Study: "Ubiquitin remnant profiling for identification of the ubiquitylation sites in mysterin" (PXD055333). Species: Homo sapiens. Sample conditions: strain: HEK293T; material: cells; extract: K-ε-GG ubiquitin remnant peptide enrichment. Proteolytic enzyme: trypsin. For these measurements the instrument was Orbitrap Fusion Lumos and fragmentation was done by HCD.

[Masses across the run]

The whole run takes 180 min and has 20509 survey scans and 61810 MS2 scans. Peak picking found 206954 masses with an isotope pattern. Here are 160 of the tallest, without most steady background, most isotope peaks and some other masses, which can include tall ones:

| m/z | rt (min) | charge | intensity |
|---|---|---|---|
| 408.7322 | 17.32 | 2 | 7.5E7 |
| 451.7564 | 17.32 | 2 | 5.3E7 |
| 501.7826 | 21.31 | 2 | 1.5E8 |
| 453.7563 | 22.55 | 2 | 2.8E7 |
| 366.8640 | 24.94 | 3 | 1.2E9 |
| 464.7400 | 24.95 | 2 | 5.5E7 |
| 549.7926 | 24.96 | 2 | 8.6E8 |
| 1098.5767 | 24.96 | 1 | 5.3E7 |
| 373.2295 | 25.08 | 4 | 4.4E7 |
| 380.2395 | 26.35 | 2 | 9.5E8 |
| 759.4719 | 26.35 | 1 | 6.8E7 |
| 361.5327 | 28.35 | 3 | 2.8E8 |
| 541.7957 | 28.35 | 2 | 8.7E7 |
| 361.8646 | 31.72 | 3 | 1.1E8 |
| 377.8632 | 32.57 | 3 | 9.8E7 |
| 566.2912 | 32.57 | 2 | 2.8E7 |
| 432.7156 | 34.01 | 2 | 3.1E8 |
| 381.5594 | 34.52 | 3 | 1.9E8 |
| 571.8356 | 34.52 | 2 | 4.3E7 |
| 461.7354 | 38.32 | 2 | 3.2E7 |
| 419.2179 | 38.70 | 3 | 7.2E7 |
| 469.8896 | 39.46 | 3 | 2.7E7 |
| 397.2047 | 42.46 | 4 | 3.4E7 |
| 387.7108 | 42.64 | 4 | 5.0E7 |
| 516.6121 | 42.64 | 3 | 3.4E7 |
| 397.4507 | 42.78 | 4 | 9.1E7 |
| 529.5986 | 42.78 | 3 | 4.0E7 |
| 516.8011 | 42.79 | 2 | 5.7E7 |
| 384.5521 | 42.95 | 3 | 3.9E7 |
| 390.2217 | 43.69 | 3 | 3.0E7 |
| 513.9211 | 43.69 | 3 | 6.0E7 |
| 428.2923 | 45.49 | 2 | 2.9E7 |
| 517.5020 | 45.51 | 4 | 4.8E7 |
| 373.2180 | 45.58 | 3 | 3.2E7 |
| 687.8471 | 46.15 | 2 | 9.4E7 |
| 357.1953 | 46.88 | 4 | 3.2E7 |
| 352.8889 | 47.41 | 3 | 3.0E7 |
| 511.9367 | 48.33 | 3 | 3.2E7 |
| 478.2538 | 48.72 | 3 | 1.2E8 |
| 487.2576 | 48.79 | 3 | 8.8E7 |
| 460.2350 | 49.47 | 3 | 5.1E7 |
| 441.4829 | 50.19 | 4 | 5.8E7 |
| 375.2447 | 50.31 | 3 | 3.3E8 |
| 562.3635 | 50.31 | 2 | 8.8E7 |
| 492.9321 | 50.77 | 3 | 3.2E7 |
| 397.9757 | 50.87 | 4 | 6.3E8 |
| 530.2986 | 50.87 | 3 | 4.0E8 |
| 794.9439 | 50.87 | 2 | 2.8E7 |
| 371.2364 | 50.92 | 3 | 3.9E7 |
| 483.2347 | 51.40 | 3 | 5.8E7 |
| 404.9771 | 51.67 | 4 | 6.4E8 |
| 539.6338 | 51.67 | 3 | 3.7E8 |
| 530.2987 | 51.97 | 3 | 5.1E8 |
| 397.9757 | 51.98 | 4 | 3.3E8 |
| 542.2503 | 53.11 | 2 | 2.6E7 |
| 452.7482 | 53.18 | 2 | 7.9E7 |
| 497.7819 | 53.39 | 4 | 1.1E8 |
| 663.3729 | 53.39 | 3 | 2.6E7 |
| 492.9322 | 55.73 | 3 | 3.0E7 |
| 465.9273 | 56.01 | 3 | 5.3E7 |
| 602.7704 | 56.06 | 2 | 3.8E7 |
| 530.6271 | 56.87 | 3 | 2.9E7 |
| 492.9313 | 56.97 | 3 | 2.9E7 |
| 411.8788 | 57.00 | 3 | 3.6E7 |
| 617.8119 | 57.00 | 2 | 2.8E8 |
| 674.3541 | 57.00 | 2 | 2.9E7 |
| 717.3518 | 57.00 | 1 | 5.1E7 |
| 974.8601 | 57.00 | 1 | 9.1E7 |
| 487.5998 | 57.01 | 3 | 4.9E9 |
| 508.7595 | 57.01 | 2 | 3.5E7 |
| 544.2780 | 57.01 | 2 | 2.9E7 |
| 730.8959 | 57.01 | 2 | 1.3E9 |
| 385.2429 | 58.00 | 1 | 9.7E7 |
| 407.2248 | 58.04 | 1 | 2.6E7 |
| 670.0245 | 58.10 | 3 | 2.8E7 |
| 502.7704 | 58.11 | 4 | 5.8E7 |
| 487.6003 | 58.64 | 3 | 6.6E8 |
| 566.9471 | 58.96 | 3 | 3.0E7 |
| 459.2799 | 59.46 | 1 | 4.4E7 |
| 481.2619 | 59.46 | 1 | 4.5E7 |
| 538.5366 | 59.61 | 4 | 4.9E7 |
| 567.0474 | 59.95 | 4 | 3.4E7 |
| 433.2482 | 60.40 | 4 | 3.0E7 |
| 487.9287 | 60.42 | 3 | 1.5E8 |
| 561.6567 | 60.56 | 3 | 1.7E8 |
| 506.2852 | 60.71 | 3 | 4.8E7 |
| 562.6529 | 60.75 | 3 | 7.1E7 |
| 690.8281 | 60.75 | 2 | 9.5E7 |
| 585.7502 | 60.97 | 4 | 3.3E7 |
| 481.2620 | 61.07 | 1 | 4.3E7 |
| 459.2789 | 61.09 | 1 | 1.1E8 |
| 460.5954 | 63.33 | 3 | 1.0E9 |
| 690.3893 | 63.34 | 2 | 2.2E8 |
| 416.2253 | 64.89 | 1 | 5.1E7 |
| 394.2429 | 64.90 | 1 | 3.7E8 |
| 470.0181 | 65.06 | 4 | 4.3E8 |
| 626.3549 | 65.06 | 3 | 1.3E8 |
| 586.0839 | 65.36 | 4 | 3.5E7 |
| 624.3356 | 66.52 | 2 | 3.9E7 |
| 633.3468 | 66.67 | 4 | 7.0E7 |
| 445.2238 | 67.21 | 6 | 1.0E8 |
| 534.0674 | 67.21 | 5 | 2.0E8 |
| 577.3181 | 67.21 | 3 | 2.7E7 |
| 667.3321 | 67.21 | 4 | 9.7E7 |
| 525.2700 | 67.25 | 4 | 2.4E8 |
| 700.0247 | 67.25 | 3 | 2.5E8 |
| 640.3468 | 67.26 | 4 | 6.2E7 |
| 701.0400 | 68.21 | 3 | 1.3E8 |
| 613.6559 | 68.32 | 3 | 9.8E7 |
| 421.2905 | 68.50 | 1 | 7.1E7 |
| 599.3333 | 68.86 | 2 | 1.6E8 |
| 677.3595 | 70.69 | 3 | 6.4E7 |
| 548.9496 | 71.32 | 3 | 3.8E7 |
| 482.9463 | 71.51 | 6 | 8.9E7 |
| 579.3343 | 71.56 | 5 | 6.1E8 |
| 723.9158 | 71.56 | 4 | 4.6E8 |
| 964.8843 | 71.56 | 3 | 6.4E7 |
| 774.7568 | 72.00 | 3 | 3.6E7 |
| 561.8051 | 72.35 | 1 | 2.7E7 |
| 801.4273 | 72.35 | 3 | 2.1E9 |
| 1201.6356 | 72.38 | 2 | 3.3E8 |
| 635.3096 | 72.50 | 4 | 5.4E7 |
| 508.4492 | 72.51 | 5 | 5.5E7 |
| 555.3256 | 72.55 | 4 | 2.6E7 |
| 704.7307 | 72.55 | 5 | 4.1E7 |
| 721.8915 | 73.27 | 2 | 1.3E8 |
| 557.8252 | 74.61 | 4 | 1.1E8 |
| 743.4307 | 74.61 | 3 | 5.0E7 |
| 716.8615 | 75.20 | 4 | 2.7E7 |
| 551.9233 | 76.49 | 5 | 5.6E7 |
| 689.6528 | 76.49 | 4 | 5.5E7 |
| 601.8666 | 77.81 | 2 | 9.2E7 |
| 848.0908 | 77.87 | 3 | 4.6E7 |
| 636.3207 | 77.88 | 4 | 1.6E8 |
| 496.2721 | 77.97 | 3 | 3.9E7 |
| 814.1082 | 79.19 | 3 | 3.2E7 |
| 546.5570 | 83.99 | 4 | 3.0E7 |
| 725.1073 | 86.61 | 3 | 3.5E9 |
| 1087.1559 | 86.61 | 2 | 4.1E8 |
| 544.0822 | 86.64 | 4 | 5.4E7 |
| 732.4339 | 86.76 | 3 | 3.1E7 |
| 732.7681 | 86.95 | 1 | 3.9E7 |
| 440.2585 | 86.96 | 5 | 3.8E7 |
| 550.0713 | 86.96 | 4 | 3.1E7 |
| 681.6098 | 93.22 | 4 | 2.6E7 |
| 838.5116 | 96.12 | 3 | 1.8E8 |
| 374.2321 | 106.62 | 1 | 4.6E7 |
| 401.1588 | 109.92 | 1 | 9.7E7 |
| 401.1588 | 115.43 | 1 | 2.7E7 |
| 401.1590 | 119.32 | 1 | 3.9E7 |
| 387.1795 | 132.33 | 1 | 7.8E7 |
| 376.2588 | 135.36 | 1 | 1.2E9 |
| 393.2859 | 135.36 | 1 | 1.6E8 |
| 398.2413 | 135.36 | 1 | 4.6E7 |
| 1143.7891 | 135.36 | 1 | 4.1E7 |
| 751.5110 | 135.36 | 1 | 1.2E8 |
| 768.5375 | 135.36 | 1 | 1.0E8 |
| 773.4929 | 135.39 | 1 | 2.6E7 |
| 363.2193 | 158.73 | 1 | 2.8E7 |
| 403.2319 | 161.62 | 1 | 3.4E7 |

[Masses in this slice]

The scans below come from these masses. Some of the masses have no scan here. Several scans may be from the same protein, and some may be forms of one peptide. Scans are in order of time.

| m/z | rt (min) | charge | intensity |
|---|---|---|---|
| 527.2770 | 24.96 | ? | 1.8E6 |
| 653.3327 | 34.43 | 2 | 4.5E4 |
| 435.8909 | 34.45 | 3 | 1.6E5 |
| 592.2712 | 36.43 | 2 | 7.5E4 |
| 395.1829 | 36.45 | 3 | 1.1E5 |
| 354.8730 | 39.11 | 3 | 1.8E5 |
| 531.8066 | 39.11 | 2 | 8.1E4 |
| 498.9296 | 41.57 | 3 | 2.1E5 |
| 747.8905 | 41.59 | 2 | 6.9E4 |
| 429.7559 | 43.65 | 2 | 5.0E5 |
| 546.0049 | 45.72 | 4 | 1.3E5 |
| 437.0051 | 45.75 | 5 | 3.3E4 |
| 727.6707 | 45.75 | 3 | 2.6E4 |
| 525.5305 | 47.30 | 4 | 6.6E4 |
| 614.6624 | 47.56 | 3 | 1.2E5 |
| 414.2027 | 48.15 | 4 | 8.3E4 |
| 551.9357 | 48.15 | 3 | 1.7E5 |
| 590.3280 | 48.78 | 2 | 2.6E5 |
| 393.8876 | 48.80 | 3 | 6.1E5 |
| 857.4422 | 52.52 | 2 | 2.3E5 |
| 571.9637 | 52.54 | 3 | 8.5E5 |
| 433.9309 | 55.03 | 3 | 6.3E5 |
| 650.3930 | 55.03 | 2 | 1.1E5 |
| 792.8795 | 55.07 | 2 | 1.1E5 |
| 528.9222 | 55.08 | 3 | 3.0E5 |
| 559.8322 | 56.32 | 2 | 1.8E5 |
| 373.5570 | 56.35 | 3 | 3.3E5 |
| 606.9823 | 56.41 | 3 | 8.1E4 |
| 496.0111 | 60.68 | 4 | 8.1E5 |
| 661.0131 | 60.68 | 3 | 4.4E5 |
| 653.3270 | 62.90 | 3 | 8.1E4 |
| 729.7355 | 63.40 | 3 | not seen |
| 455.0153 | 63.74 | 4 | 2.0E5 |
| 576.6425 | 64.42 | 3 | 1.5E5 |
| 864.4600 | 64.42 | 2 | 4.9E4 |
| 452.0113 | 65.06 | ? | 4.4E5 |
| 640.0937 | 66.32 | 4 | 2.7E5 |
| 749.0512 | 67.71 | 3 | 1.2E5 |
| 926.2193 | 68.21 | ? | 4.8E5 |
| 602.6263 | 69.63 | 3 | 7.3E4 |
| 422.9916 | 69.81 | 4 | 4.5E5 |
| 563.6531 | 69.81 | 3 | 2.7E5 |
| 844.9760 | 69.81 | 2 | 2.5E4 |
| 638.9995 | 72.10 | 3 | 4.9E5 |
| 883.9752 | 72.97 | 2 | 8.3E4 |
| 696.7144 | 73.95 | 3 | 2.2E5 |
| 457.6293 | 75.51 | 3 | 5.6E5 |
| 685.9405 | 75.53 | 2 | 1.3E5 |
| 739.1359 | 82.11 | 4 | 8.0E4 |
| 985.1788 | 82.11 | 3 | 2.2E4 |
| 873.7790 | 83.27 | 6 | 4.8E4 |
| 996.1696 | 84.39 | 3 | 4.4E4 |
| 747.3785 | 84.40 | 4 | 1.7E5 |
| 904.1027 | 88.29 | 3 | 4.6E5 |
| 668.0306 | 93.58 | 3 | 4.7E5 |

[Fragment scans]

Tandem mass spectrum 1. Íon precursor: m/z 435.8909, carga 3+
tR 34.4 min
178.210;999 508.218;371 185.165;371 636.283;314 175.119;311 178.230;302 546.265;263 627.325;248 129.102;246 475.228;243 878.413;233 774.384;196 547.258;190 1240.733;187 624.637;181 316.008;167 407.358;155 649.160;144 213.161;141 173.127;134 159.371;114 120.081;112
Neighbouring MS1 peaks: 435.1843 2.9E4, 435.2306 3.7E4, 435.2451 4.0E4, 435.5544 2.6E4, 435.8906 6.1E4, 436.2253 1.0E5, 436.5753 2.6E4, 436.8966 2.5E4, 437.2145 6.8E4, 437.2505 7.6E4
Top hit: IVSQK[GG]QMSDR
Conf.: 99%
From: Ras-related protein Rab-11A (RAB11A, P62491)
Interpreted peaks: 508.218 = y4; 185.165 = a2; 636.283 = y5; 175.119 = y1; 878.413 = y6; 547.258 = y8^2+; 213.161 = b2

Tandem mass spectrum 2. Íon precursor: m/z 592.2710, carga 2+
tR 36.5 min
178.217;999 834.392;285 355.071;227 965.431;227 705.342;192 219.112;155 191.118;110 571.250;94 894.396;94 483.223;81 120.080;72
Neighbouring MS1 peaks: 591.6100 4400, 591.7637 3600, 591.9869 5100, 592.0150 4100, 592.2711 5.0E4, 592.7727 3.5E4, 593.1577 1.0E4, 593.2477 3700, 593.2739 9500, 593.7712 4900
Top hit: AFMEC[Carbamidomethyl]QK[GG]R
Conf.: 90%
From: General transcription factor 3C polypeptide 1 (GTF3C1, Q12789)
Interpreted peaks: 834.392 = y5; 965.431 = y6; 705.342 = y4; 219.112 = b2; 191.118 = a2; 483.223 = y6^2+; 120.080 = F immonium

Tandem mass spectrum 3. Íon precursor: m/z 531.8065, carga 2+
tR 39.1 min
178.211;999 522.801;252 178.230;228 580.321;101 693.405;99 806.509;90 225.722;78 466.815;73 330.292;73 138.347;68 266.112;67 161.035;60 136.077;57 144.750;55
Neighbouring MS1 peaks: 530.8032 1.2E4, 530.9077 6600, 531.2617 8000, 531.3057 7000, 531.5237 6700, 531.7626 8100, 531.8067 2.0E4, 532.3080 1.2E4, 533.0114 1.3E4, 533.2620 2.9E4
Top hit: QQLLYK[GG]R
Conf.: 90%
From: General transcription factor 3C polypeptide 1 (GTF3C1, Q12789)
Interpreted peaks: 522.801 = parent-18^2+; 580.321 = y3; 693.405 = y4; 136.077 = Y immonium

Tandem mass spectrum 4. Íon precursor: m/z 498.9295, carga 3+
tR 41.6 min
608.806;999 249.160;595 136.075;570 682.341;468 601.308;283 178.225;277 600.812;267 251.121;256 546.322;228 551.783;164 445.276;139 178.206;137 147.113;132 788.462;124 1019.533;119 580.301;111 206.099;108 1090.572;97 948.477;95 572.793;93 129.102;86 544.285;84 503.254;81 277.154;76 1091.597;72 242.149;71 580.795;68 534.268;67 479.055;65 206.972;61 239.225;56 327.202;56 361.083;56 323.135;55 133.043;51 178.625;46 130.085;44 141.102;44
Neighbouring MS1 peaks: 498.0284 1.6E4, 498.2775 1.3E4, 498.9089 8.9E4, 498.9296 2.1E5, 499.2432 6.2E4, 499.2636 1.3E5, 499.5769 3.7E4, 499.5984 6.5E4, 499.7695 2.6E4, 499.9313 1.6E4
Top hit: YIQAAC[Carbamidomethyl]K[GG]TGQIK
Conf.: 99%
From: Clathrin heavy chain 1 (CLTC, Q00610) (or a close relative)
Interpreted peaks: 249.160 = a2; 136.075 = Y immonium; 601.308 = y10-17^2+; 600.812 = y10-18^2+; 546.322 = y5; 445.276 = y4; 147.113 = y1; 788.462 = y6; 1019.533 = y8; 1090.572 = y9; 948.477 = y7; 129.102 = y1-18; 277.154 = b2; 242.149 = int. IQ; 133.043 = C(cam) immonium; 130.085 = y1-17

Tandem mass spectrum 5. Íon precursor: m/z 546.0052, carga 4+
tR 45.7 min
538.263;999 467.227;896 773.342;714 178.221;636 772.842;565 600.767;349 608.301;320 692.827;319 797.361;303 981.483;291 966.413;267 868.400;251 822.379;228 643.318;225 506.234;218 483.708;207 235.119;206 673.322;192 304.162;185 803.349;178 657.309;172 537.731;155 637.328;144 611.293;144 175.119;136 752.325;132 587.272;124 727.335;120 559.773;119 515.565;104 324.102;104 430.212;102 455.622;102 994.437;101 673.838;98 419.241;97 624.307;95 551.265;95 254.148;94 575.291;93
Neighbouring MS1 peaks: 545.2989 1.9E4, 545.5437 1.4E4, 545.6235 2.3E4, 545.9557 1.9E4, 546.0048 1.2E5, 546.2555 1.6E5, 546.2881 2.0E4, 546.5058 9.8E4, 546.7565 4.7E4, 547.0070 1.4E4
Top hit: YC[Carbamidomethyl]EK[GG]RDPHLAC[Carbamidomethyl]VAYER
Conf.: 99%
From: Clathrin heavy chain 1 (CLTC, Q00610) (or a close relative)
Interpreted peaks: 538.263 = y4; 467.227 = y3; 773.342 = b11^2+ isotope; 772.842 = b11^2+; 600.767 = b8^2+; 608.301 = y10^2+; 692.827 = b10^2+; 797.361 = y6; 981.483 = y8; 966.413 = b6; 868.400 = y7; 822.379 = b12^2+; 643.318 = int. EK[GG]RD; 483.708 = b6^2+; 235.119 = int. PH; 673.322 = y15^3+; 304.162 = y2; 657.309 = b9^2+; 637.328 = y5; 175.119 = y1; 559.773 = y9^2+; 515.565 = b11^3+; 324.102 = b2; 419.241 = int. PHLA; 551.265 = y9-17^2+

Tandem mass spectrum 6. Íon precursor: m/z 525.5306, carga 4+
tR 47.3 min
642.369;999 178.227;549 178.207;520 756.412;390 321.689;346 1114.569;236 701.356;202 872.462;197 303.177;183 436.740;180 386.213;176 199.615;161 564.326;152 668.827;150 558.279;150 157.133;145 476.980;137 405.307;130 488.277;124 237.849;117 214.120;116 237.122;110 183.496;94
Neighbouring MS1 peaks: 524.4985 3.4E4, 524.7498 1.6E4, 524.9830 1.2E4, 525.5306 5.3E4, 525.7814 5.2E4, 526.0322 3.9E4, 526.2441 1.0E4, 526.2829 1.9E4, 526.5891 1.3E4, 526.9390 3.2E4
Top hit: KHGLTYATIDGSVNPK[GG]QR
Conf.: 90%
From: Transcription termination factor 2 (TTF2, Q9UNY4)
Interpreted peaks: 642.369 = y4; 756.412 = y5; 321.689 = y4^2+; 1114.569 = y9; 872.462 = b8; 303.177 = y2; 436.740 = b8^2+; 386.213 = b7^2+; 214.120 = int. VN

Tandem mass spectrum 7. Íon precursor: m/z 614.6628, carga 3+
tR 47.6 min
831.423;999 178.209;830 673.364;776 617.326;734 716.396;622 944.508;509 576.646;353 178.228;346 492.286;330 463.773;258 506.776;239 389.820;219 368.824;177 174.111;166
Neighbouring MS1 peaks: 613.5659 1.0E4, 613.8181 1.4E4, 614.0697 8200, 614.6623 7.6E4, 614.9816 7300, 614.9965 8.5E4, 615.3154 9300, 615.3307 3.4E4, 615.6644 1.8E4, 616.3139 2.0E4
Top hit: KGAAVDGGK[GG]LDVGNAEVK
Conf.: 55%
Alternatives: K[GG]GAAVDGGKLDVGNAEVK 5%
The fragments leave the site open.
From: B-cell receptor-associated protein 31 (BCAP31, P51572), if the peptide is right
Interpreted peaks (best match): 831.423 = y8; 617.326 = y6; 716.396 = y7; 944.508 = y9

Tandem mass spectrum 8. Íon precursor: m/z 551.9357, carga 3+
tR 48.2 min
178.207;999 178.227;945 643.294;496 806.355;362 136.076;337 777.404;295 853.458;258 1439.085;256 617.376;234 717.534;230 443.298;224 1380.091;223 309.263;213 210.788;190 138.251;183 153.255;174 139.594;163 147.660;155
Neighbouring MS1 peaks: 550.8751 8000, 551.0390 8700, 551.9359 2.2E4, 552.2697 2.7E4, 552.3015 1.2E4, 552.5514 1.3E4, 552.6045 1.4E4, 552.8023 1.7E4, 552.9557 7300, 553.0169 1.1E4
Top hit: RNEWGYAC[Carbamidomethyl]SLK[GG]R
Conf.: 90%
From: Kelch-like protein 26 (KLHL26, Q53HC5)
Interpreted peaks: 643.294 = b5; 806.355 = b6; 136.076 = Y immonium; 777.404 = y5; 617.376 = y4

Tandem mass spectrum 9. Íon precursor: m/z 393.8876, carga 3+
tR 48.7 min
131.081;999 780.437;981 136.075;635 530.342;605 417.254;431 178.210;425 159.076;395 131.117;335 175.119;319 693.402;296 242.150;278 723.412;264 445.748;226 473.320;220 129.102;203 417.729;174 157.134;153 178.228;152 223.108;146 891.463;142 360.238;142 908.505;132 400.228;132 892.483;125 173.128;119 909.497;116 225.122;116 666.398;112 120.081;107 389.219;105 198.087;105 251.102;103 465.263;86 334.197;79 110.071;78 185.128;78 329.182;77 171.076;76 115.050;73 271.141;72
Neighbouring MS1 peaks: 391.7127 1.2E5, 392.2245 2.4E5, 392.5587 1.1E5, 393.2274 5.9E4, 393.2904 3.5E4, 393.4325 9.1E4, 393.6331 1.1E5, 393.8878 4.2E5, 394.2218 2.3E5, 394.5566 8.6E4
Top hit: SALQSYLK[GG]R
Conf.: 99%
From: Transcription termination factor 2 (TTF2, Q9UNY4)
Interpreted peaks: 131.081 = a2; 780.437 = y5; 136.075 = Y immonium; 530.342 = y3; 417.254 = y2; 159.076 = b2; 175.119 = y1; 693.402 = y4; 242.150 = int. LQ; 445.748 = y6-18^2+; 157.134 = int. AL-28; 223.108 = int. SY-28; 891.463 = y6-17; 908.505 = y6; 400.228 = y2-17; 251.102 = int. SY; 185.128 = int. AL; 329.182 = int. LQS

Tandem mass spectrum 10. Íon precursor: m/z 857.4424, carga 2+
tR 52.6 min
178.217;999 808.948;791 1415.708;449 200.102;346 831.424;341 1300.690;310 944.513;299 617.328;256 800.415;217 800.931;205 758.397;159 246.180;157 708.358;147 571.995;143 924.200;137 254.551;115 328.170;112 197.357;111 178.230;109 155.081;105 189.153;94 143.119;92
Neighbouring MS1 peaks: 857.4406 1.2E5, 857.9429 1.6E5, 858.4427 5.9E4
Top hit: GAAVDGGK[GG]LDVGNAEVK
Conf.: 90%
From: B-cell receptor-associated protein 31 (BCAP31, P51572)
Interpreted peaks: 1415.708 = y13; 200.102 = b3; 831.424 = y8; 1300.690 = y12; 944.513 = y9; 617.328 = y6; 246.180 = y2; 708.358 = y13^2+

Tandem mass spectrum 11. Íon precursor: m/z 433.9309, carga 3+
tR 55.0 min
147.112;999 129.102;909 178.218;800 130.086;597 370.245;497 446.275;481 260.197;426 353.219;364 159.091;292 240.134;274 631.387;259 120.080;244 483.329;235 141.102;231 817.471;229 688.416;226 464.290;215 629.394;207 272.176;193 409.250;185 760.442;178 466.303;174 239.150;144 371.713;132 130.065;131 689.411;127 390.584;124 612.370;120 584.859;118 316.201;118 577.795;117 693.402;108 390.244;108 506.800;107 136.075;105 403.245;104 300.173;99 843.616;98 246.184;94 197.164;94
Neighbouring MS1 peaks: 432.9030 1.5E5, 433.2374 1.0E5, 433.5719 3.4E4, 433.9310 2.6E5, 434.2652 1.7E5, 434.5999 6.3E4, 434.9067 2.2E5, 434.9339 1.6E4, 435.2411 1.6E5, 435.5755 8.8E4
Top hit: KQLLEK[GG]WLK
Conf.: 99%
From: Clathrin heavy chain 1 (CLTC, Q00610) (or a close relative)
Interpreted peaks: 147.112 = y1; 129.102 = y1-18; 130.086 = y1-17; 370.245 = b3; 446.275 = y3; 260.197 = y2; 353.219 = b3-17; 159.091 = W immonium; 240.134 = b2-17; 120.080 = b2-18^2+; 483.329 = b4; 688.416 = y4; 272.176 = int. WL-28; 466.303 = b4-17; 239.150 = b2-18; 612.370 = b5; 300.173 = int. WL

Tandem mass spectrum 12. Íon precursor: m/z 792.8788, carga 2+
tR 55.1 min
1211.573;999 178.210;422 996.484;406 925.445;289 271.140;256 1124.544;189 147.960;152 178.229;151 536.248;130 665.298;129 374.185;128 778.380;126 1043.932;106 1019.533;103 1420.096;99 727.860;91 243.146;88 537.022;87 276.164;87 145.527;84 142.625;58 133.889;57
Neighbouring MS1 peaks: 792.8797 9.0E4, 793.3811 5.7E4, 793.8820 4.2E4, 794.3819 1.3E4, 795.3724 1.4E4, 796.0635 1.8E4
Top hit: MK[GG]SQAFIEMETR
Conf.: 99%
From: Matrin-3 (MATR3, P43243)
Interpreted peaks: 1211.573 = y10; 996.484 = y8; 925.445 = y7; 1124.544 = y9; 536.248 = y4; 665.298 = y5; 374.185 = b2; 778.380 = y6; 276.164 = y2

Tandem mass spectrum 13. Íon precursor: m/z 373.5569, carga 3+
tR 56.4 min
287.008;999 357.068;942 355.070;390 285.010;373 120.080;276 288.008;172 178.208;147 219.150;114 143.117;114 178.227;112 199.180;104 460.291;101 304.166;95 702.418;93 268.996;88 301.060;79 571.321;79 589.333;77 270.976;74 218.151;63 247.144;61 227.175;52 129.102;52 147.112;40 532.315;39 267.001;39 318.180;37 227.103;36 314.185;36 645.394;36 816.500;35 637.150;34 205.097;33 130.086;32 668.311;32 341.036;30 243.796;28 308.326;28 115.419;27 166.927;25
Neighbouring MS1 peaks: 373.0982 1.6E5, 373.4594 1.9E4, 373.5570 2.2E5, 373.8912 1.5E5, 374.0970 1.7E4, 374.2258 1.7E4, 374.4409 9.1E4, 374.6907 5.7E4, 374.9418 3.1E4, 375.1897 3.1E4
Top hit: VFGILEK[GG]AK
Conf.: 99%
From: Phospholipid-transporting ATPase ABCA3 (ABCA3, Q99758)
Interpreted peaks: 120.080 = F immonium; 219.150 = a2; 460.291 = y3; 304.166 = b3; 702.418 = y5; 571.321 = y4-18; 589.333 = y4; 218.151 = y2; 247.144 = b2; 129.102 = y1-18; 147.112 = y1; 130.086 = y1-17

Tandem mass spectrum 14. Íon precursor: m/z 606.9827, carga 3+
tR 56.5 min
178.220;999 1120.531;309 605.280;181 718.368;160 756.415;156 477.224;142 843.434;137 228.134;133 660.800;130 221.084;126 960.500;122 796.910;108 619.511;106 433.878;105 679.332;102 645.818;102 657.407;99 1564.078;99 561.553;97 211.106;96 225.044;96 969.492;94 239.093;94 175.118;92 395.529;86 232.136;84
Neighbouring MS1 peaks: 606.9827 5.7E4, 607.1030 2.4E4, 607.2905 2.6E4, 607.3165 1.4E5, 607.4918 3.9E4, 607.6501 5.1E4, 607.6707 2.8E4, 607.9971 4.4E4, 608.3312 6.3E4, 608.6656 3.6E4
Top hit: VQTSIAVC[Carbamidomethyl]K[GG]LQAC[Carbamidomethyl]AR
Conf.: 99%
From: Transcription termination factor 2 (TTF2, Q9UNY4)
Interpreted peaks: 1120.531 = y8; 605.280 = y5; 718.368 = y6; 477.224 = y4; 228.134 = b2; 960.500 = y7; 645.818 = y10^2+; 211.106 = b2-17; 175.118 = y1

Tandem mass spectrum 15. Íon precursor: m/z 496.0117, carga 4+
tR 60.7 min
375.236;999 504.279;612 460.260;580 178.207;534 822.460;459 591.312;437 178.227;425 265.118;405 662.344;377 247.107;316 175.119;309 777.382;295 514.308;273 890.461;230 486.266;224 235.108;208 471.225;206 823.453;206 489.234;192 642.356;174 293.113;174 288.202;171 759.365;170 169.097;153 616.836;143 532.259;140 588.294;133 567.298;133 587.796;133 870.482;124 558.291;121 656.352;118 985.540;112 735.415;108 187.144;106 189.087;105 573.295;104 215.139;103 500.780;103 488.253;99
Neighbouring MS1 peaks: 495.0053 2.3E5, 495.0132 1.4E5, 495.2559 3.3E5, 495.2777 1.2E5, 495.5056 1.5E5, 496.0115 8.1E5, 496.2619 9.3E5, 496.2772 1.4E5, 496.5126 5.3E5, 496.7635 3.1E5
Top hit: EYLTK[GG]VDKLDASESLR
Conf.: 95%
From: Clathrin heavy chain 1 (CLTC, Q00610)
Interpreted peaks: 375.236 = y3; 504.279 = y4; 591.312 = y5; 265.118 = a2; 662.344 = y6; 175.119 = y1; 777.382 = y7; 890.461 = y8; 486.266 = y4-18; 489.234 = b4-18; 293.113 = b2; 288.202 = y2; 759.365 = y7-18; 616.836 = y11^2+; 567.298 = y10^2+; 558.291 = y10-18^2+; 187.144 = int. LT-28; 573.295 = y5-18; 215.139 = int. LT; 500.780 = y9-18^2+

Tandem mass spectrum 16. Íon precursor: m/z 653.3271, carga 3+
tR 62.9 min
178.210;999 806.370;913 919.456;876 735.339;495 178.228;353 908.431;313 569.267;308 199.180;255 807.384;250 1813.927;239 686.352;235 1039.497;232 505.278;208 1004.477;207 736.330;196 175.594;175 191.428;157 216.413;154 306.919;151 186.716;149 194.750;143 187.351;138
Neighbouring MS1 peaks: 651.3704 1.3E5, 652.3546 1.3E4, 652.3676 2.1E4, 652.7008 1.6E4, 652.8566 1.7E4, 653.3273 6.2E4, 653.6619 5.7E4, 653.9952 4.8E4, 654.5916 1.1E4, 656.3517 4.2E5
Top hit: ESQK[GG]PQGGILADDMGLGK
Conf.: 90%
From: Transcription termination factor 2 (TTF2, Q9UNY4)
Interpreted peaks: 806.370 = y8; 919.456 = y9; 735.339 = y7; 908.431 = b8-18; 569.267 = b4-18; 686.352 = y14^2+; 1039.497 = b9; 505.278 = y5

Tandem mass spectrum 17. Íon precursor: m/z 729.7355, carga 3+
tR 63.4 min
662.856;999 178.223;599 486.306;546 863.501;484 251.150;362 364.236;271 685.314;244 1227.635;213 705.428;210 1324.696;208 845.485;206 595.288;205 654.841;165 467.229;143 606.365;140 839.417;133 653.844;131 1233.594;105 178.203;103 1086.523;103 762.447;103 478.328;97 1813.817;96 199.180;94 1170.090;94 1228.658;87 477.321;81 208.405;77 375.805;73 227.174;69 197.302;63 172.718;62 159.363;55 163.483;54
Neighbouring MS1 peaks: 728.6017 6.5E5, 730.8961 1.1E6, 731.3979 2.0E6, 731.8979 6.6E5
Top hit: LHIIEVGTPPTGNQPFPK[GG]K
Conf.: 95%
From: Clathrin heavy chain 1 (CLTC, Q00610)
Interpreted peaks: 662.856 = y11^2+; 486.306 = y3; 863.501 = b8; 251.150 = b2; 364.236 = b3; 1227.635 = y10; 705.428 = b6; 1324.696 = y11; 845.485 = b8-18; 595.288 = int. PPTGNQ; 467.229 = int. PPTGN; 606.365 = b5; 653.844 = y11-18^2+; 762.447 = b7; 199.180 = int. II-28; 477.321 = b4; 227.174 = int. II

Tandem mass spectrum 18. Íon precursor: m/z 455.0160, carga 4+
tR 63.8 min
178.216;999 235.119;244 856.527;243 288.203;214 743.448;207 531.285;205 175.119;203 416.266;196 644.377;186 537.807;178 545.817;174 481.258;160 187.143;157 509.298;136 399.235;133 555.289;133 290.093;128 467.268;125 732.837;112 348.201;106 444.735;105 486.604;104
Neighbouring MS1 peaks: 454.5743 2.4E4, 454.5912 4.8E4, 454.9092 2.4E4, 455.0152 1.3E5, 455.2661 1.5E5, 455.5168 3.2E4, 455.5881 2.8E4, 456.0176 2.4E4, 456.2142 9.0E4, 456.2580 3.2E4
Top hit: K[GG]AGKLDPHLVLDQLR
Conf.: 55%
Alternatives: KAGK[GG]LDPHLVLDQLR 45%
The fragments leave the site open.
From: Myosin-9 (MYH9, P35579)
Interpreted peaks (best match): 235.119 = int. PH; 856.527 = y7; 288.203 = y2; 743.448 = y6; 531.285 = y4; 175.119 = y1; 416.266 = y3; 644.377 = y5; 537.807 = b9^2+; 545.817 = y9^2+; 481.258 = b8^2+; 399.235 = y3-17; 348.201 = int. PHL

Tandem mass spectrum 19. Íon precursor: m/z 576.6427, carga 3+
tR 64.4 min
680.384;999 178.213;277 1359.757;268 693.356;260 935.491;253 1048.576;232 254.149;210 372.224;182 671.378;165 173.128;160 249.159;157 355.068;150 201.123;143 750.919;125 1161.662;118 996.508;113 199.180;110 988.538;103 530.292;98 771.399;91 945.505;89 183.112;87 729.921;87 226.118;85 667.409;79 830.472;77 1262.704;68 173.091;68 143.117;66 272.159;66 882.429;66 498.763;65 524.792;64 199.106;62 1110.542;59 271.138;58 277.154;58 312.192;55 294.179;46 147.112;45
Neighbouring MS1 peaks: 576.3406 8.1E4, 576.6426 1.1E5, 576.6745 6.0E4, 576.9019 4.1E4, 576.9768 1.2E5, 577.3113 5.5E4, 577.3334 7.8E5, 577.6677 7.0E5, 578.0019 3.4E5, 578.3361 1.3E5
Top hit: YIVK[GG]NPQAYLNYK
Conf.: 90%
From: General transcription factor 3C polypeptide 1 (GTF3C1, Q12789)
Interpreted peaks: 249.159 = a2; 996.508 = y8; 771.399 = y6; 882.429 = y7-17; 498.763 = y8^2+; 1110.542 = y9; 277.154 = b2; 147.112 = y1

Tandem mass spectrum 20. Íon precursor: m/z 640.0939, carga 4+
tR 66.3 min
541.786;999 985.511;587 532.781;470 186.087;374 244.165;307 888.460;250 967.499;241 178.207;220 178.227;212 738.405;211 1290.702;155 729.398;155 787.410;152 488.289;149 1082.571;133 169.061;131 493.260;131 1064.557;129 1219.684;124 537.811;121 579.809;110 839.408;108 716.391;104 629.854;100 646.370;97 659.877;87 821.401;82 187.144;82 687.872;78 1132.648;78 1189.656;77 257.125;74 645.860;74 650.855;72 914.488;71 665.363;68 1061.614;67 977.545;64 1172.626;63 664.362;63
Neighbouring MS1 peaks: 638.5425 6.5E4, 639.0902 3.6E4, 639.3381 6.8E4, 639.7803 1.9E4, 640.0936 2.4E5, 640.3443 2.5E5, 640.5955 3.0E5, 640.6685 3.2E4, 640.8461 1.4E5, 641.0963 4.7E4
Top hit: GQAGGK[GG]LHIIEVGTPPTGNQPFPK
Conf.: 90%
From: Clathrin heavy chain 1 (CLTC, Q00610)
Interpreted peaks: 541.786 = y10^2+; 985.511 = y9; 532.781 = y10-18^2+; 186.087 = b2; 244.165 = y2; 888.460 = y8; 967.499 = y9-18; 738.405 = b14^2+; 729.398 = b14-18^2+; 787.410 = y7; 488.289 = y4; 1082.571 = y10; 169.061 = b2-17; 493.260 = y9^2+; 1064.557 = y10-18; 687.872 = b13^2+; 257.125 = b3; 650.855 = b12-17^2+; 914.488 = b18^2+

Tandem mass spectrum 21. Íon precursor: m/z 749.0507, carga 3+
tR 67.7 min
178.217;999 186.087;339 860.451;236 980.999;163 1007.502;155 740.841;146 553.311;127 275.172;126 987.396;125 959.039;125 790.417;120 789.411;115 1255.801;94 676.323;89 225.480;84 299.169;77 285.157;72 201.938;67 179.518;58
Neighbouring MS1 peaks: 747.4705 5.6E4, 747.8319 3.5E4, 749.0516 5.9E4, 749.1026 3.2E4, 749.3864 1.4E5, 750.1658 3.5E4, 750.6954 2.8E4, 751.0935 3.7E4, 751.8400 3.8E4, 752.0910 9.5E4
Top hit: ANVPNK[GG]VIQC[Carbamidomethyl]FAETGQVQK
Conf.: 90%
From: Clathrin heavy chain 1 (CLTC, Q00610)
Interpreted peaks: 186.087 = b2; 860.451 = y8; 980.999 = y16^2+; 1007.502 = y9; 553.311 = int. VPNK[GG]; 275.172 = y2; 789.411 = y7; 285.157 = b3

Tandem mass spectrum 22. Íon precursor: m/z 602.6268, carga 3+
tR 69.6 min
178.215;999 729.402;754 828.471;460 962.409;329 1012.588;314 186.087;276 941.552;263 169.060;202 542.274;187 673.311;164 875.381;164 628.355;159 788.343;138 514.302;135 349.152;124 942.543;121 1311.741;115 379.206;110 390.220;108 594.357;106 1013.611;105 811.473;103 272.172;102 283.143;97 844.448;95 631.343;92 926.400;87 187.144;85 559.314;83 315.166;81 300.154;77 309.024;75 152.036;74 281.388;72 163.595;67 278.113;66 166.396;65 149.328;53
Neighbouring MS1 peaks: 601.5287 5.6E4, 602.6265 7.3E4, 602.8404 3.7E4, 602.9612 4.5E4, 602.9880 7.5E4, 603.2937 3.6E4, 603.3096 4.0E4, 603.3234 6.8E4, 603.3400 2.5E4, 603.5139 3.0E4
Top hit: FGNVK[GG]AISSDMYFGR
Conf.: 90%
From: ADP-ribosylation factor GTPase-activating protein 3 (ARFGAP3, Q9NP61)
Interpreted peaks: 962.409 = y8; 542.274 = y4; 673.311 = y5; 875.381 = y7; 788.343 = y6; 379.206 = y3

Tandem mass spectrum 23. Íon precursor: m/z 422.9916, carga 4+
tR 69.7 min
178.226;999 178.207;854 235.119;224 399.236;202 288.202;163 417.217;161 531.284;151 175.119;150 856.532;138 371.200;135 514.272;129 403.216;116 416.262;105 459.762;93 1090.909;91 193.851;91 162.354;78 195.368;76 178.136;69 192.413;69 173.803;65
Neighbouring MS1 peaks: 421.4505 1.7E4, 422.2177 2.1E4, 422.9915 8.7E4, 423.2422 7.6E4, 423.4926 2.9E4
Top hit: AGK[GG]LDPHLVLDQLR
Conf.: 90%
From: Myosin-9 (MYH9, P35579) (or a close relative)
Interpreted peaks: 399.236 = y3-17; 288.202 = y2; 417.217 = b7^2+; 531.284 = y4; 175.119 = y1; 856.532 = y7; 371.200 = b3; 416.262 = y3

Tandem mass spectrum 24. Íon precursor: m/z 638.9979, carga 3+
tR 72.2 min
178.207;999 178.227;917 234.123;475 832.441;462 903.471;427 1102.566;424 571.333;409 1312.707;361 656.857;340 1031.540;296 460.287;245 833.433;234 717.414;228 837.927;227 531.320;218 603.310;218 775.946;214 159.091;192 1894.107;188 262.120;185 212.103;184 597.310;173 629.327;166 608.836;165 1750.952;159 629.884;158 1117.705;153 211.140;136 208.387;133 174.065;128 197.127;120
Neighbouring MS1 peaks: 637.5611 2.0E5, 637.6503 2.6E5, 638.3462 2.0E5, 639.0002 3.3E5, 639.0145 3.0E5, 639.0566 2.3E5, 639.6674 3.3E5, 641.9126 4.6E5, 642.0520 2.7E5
Top hit: NFINNPLAQADWAAK[GG]K
Conf.: 98%
From: Myosin-9 (MYH9, P35579)
Interpreted peaks: 234.123 = a2; 832.441 = y6; 903.471 = y7; 1102.566 = y9; 1312.707 = y11; 656.857 = y11^2+; 1031.540 = y8; 460.287 = y3; 717.414 = y5; 531.320 = y4; 159.091 = W immonium; 262.120 = b2; 212.103 = int. NP

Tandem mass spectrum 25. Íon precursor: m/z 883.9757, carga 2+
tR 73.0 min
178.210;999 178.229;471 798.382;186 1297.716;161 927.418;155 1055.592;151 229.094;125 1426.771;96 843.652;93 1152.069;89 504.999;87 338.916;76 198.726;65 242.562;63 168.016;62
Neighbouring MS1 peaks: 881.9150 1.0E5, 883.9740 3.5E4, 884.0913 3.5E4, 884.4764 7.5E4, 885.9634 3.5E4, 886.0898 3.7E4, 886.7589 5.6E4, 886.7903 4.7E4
Top hit: NNLQK[GG]YIEIYVQK
Conf.: 90%
From: Clathrin heavy chain 1 (CLTC, Q00610)
Interpreted peaks: 1297.716 = y9; 1055.592 = y8; 229.094 = b2

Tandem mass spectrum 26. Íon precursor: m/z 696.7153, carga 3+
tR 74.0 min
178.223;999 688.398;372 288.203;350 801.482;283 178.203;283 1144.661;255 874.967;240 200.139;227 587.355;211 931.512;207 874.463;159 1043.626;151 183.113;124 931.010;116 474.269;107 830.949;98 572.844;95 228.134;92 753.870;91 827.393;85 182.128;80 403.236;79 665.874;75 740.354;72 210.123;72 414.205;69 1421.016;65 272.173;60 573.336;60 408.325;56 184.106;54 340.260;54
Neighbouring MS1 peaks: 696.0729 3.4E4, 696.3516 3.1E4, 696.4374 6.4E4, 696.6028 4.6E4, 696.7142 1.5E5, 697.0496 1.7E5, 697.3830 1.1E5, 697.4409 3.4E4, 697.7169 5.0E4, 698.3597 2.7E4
Top hit: QVLSGSGESVTK[GG]LTLADLR
Conf.: 99%
From: Transcription termination factor 2 (TTF2, Q9UNY4)
Interpreted peaks: 688.398 = y6; 288.203 = y2; 801.482 = y7; 1144.661 = y9; 874.967 = y16^2+ isotope; 200.139 = a2; 587.355 = y5; 931.512 = y17^2+ isotope; 874.463 = y16^2+; 1043.626 = y8; 931.010 = y17^2+; 474.269 = y4; 830.949 = y15^2+; 572.844 = y9^2+; 228.134 = b2; 827.393 = b9-18; 403.236 = y3; 740.354 = b8-18; 210.123 = b2-18

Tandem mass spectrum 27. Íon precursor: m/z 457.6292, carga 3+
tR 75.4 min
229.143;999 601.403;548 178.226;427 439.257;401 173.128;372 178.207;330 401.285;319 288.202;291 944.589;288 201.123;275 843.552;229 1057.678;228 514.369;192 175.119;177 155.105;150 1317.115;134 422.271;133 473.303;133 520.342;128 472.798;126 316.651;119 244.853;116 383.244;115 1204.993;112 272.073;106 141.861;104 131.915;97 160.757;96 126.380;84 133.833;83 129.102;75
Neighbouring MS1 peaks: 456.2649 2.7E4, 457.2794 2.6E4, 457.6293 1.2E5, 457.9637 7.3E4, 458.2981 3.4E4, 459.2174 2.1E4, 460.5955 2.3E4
Top hit: LSILTK[GG]SLLLR
Conf.: 99%
From: Transcription termination factor 2 (TTF2, Q9UNY4)
Interpreted peaks: 601.403 = y5; 173.128 = a2; 401.285 = y3; 288.202 = y2; 944.589 = y7; 201.123 = b2; 1057.678 = y8; 514.369 = y4; 175.119 = y1; 422.271 = y6^2+; 473.303 = y7^2+ isotope; 472.798 = y7^2+

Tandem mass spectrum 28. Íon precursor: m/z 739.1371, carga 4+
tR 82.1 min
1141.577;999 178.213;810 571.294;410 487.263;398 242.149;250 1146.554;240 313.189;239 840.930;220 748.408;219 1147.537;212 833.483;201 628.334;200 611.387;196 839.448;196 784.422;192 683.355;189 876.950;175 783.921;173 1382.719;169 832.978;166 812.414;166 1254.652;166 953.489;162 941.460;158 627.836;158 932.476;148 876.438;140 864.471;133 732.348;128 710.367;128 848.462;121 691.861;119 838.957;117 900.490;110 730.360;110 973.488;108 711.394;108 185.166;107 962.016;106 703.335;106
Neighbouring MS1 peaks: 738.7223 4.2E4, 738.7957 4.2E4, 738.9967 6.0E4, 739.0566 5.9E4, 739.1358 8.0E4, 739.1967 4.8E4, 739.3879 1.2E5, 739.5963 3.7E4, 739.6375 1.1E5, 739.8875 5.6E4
Top hit: VGK[GG]LVDSSMDIQAIQLPALQYQHER
Conf.: 90%
From: Phospholipid-transporting ATPase ABCA3 (ABCA3, Q99758)
Interpreted peaks: 1141.577 = y9; 571.294 = y9^2+; 242.149 = int. IQ; 1146.554 = b10; 313.189 = int. IQA; 748.408 = y12^2+; 628.334 = y10^2+ isotope; 611.387 = b5; 839.448 = y14-17^2+; 784.422 = y13^2+ isotope; 683.355 = y11-17^2+; 783.921 = y13^2+; 1382.719 = y11; 1254.652 = y10; 953.489 = y16-17^2+; 627.836 = y10^2+; 732.348 = y5; 691.861 = y11^2+; 838.957 = y14-18^2+; 900.490 = b8; 973.488 = y7; 962.016 = y16^2+

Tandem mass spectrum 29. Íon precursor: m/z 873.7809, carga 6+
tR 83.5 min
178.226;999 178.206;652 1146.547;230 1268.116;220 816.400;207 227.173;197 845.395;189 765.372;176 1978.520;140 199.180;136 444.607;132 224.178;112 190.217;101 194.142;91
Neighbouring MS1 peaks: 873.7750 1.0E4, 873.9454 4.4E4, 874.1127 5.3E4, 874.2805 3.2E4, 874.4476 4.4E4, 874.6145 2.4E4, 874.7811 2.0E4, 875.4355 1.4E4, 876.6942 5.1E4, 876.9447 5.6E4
Top hit: not identified

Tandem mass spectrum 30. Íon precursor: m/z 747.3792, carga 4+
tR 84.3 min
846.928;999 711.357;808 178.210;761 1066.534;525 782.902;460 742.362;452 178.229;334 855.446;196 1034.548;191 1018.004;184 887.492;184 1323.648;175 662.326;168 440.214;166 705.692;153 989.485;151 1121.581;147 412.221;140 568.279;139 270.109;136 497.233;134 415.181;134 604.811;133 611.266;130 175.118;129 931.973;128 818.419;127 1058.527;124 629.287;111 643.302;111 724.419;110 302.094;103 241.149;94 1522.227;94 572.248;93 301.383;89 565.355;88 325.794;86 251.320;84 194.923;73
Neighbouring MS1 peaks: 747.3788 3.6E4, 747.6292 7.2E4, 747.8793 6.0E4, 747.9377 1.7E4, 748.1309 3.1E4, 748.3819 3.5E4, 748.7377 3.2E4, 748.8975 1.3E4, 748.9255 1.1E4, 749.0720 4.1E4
Top hit: EVVDEGLIPGDGLGAAGLDSSFYGHLK[GG]R
Conf.: 99%
From: General transcription factor 3C polypeptide 1 (GTF3C1, Q12789)
Interpreted peaks: 846.928 = y15^2+; 711.357 = y20^3+; 1066.534 = y20^2+; 782.902 = y13^2+; 742.362 = b7; 855.446 = b8; 1034.548 = y7; 1018.004 = y19^2+; 887.492 = y6; 1323.648 = y10; 662.326 = y10^2+; 440.214 = int. PGDGL; 989.485 = y18^2+; 1121.581 = y8; 270.109 = int. PGD; 497.233 = int. PGDGLG; 415.181 = int. DEGL; 604.811 = y9^2+; 611.266 = b6-18; 175.118 = y1; 931.973 = y17^2+; 818.419 = y14^2+; 629.287 = b6; 724.419 = y5; 572.248 = b5

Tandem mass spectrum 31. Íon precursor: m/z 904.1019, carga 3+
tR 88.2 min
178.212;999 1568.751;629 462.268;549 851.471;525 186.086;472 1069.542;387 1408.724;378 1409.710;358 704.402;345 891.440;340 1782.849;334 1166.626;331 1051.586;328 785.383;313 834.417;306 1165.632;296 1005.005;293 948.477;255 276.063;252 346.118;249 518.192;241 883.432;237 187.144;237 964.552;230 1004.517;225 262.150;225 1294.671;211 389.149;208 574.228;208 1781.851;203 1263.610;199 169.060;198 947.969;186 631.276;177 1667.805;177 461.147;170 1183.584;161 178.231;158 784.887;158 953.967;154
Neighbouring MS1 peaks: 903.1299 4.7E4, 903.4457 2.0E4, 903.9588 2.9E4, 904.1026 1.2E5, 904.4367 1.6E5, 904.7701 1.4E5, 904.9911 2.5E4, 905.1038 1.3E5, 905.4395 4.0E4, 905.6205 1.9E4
Top hit: GQC[Carbamidomethyl]DLELINVC[Carbamidomethyl]NENSLFK[GG]SLSR
Conf.: 99%
From: Clathrin heavy chain 1 (CLTC, Q00610)
Interpreted peaks: 1568.751 = y12; 462.268 = y4; 851.471 = y6; 186.086 = b2; 1408.724 = y11; 704.402 = y5; 891.440 = y14^2+; 1782.849 = y14 isotope; 1166.626 = y9 isotope; 1051.586 = y8; 834.417 = y13^2+; 1165.632 = y9; 948.477 = y15^2+ isotope; 276.063 = int. C[Carbamidomethyl]D; 346.118 = b3; 518.192 = int. C[Carbamidomethyl]DLE; 964.552 = y7; 1004.517 = y16^2+; 262.150 = y2; 1294.671 = y10; 389.149 = int. C[Carbamidomethyl]DL; 574.228 = b5; 1781.851 = y14; 169.060 = b2-17; 947.969 = y15^2+; 1667.805 = y13; 461.147 = b4; 784.887 = y12^2+

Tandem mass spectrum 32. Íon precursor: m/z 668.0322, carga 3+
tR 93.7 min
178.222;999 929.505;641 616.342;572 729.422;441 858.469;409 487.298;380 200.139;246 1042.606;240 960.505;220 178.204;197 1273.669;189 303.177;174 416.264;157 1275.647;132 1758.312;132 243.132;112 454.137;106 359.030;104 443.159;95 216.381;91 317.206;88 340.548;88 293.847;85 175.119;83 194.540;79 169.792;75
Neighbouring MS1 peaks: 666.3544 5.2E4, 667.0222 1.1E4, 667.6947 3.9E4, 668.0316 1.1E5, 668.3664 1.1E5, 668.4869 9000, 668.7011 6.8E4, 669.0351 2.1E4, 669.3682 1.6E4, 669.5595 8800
Top hit: ESTK[GG]ISSLLAELEAIQR
Conf.: 99%
From: Transcription termination factor 2 (TTF2, Q9UNY4)
Interpreted peaks: 929.505 = y8; 616.342 = y5; 729.422 = y6; 858.469 = y7; 487.298 = y4; 960.505 = b8; 1273.669 = b11; 303.177 = y2; 416.264 = y3; 243.132 = int. EL; 175.119 = y1

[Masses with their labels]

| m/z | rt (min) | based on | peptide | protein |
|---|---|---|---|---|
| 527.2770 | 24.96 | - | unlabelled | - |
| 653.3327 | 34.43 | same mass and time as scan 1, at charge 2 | IVSQK[GG]QMSDR | RAB11A |
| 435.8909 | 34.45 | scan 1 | IVSQK[GG]QMSDR | RAB11A |
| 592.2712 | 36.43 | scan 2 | AFMEC[Carbamidomethyl]QK[GG]R | GTF3C1 |
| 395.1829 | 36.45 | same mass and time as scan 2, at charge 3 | AFMEC[Carbamidomethyl]QK[GG]R | GTF3C1 |
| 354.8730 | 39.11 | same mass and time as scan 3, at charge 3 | QQLLYK[GG]R | GTF3C1 |
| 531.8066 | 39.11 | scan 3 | QQLLYK[GG]R | GTF3C1 |
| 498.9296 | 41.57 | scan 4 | YIQAAC[Carbamidomethyl]K[GG]TGQIK | CLTC (or a close relative) |
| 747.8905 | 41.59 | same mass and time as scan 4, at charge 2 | YIQAAC[Carbamidomethyl]K[GG]TGQIK | CLTC (or a close relative) |
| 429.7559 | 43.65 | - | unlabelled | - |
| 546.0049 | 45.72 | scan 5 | YC[Carbamidomethyl]EK[GG]RDPHLAC[Carbamidomethyl]VAYER | CLTC (or a close relative) |
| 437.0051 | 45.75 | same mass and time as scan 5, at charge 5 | YC[Carbamidomethyl]EK[GG]RDPHLAC[Carbamidomethyl]VAYER | CLTC (or a close relative) |
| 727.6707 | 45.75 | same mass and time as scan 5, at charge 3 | YC[Carbamidomethyl]EK[GG]RDPHLAC[Carbamidomethyl]VAYER | CLTC (or a close relative) |
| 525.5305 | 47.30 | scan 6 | KHGLTYATIDGSVNPK[GG]QR | TTF2 |
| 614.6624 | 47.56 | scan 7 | KGAAVDGGK[GG]LDVGNAEVK (uncertain) | BCAP31, if the peptide is right |
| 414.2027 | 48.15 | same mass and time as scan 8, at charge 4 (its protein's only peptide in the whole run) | RNEWGYAC[Carbamidomethyl]SLK[GG]R | KLHL26 (rests on one peptide) |
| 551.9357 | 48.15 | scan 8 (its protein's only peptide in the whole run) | RNEWGYAC[Carbamidomethyl]SLK[GG]R | KLHL26 (rests on one peptide) |
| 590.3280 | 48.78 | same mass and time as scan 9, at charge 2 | SALQSYLK[GG]R | TTF2 |
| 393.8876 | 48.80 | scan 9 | SALQSYLK[GG]R | TTF2 |
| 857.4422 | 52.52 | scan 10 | GAAVDGGK[GG]LDVGNAEVK | BCAP31 |
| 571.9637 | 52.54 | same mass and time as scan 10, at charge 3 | GAAVDGGK[GG]LDVGNAEVK | BCAP31 |
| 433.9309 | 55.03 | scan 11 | KQLLEK[GG]WLK | CLTC (or a close relative) |
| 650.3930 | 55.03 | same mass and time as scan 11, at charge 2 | KQLLEK[GG]WLK | CLTC (or a close relative) |
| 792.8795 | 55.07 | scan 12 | MK[GG]SQAFIEMETR | MATR3 |
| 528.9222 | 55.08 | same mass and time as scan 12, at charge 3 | MK[GG]SQAFIEMETR | MATR3 |
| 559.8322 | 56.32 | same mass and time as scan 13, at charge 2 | VFGILEK[GG]AK | ABCA3 |
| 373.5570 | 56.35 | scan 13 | VFGILEK[GG]AK | ABCA3 |
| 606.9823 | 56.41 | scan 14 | VQTSIAVC[Carbamidomethyl]K[GG]LQAC[Carbamidomethyl]AR | TTF2 |
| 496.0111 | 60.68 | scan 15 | EYLTK[GG]VDKLDASESLR | CLTC |
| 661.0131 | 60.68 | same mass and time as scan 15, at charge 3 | EYLTK[GG]VDKLDASESLR | CLTC |
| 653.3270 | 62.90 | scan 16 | ESQK[GG]PQGGILADDMGLGK | TTF2 |
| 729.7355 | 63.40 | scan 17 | LHIIEVGTPPTGNQPFPK[GG]K | CLTC |
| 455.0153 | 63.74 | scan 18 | K[GG]AGKLDPHLVLDQLR (site uncertain) | MYH9 |
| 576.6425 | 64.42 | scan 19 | YIVK[GG]NPQAYLNYK | GTF3C1 |
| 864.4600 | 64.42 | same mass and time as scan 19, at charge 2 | YIVK[GG]NPQAYLNYK | GTF3C1 |
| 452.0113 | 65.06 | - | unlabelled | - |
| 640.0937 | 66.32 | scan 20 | GQAGGK[GG]LHIIEVGTPPTGNQPFPK | CLTC |
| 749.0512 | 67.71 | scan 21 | ANVPNK[GG]VIQC[Carbamidomethyl]FAETGQVQK | CLTC |
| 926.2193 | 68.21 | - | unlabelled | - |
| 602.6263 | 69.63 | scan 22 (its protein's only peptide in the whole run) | FGNVK[GG]AISSDMYFGR | ARFGAP3 (rests on one peptide) |
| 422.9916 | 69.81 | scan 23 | AGK[GG]LDPHLVLDQLR | MYH9 (or a close relative) |
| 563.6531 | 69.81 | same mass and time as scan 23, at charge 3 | AGK[GG]LDPHLVLDQLR | MYH9 (or a close relative) |
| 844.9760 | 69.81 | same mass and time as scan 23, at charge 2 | AGK[GG]LDPHLVLDQLR | MYH9 (or a close relative) |
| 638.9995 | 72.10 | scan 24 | NFINNPLAQADWAAK[GG]K | MYH9 |
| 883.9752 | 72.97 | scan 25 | NNLQK[GG]YIEIYVQK | CLTC |
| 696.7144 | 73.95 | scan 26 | QVLSGSGESVTK[GG]LTLADLR | TTF2 |
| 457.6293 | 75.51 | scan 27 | LSILTK[GG]SLLLR | TTF2 |
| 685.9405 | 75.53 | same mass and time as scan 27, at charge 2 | LSILTK[GG]SLLLR | TTF2 |
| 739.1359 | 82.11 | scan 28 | VGK[GG]LVDSSMDIQAIQLPALQYQHER | ABCA3 |
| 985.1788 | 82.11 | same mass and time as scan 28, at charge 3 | VGK[GG]LVDSSMDIQAIQLPALQYQHER | ABCA3 |
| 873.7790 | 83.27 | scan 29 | unlabelled | - |
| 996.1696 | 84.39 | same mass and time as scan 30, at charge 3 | EVVDEGLIPGDGLGAAGLDSSFYGHLK[GG]R | GTF3C1 |
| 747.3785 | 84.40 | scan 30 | EVVDEGLIPGDGLGAAGLDSSFYGHLK[GG]R | GTF3C1 |
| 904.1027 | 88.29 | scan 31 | GQC[Carbamidomethyl]DLELINVC[Carbamidomethyl]NENSLFK[GG]SLSR | CLTC |
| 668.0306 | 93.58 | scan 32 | ESTK[GG]ISSLLAELEAIQR | TTF2 |

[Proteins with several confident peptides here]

- Scans 2, 3, 19 and 30: 4 peptides of General transcription factor 3C polypeptide 1 (GTF3C1, Q12789). These scans cover residues 953-959, 1102-1129, 1322-1334 and 1467-1474 of its 2109 residues.
- Scans 4, 5, 11, 15, 17, 20, 21, 25 and 31: 9 peptides of Clathrin heavy chain 1 (CLTC, Q00610). These scans cover residues 222-246, 445-453, 482-500, 731-742, 794-806, 908-945 and 1605-1620 of its 1675 residues. 3 of the peptides could also come from a close relative.
- Scans 6, 9, 14, 16, 26, 27 and 32: 7 peptides of Transcription termination factor 2 (TTF2, Q9UNY4). These scans cover residues 585-602, 747-761, 809-819, 864-872, 989-1005, 1031-1048 and 1139-1157 of its 1162 residues.
- Scans 13 and 28: 2 peptides of Phospholipid-transporting ATPase ABCA3 (ABCA3, Q99758). These scans cover residues 839-863 and 1662-1670 of its 1704 residues.
- Scans 18, 23 and 24: 3 peptides of Myosin-9 (MYH9, P35579). These scans cover residues 15-30 and 679-693 of its 1960 residues. 1 of the peptides could also come from a close relative.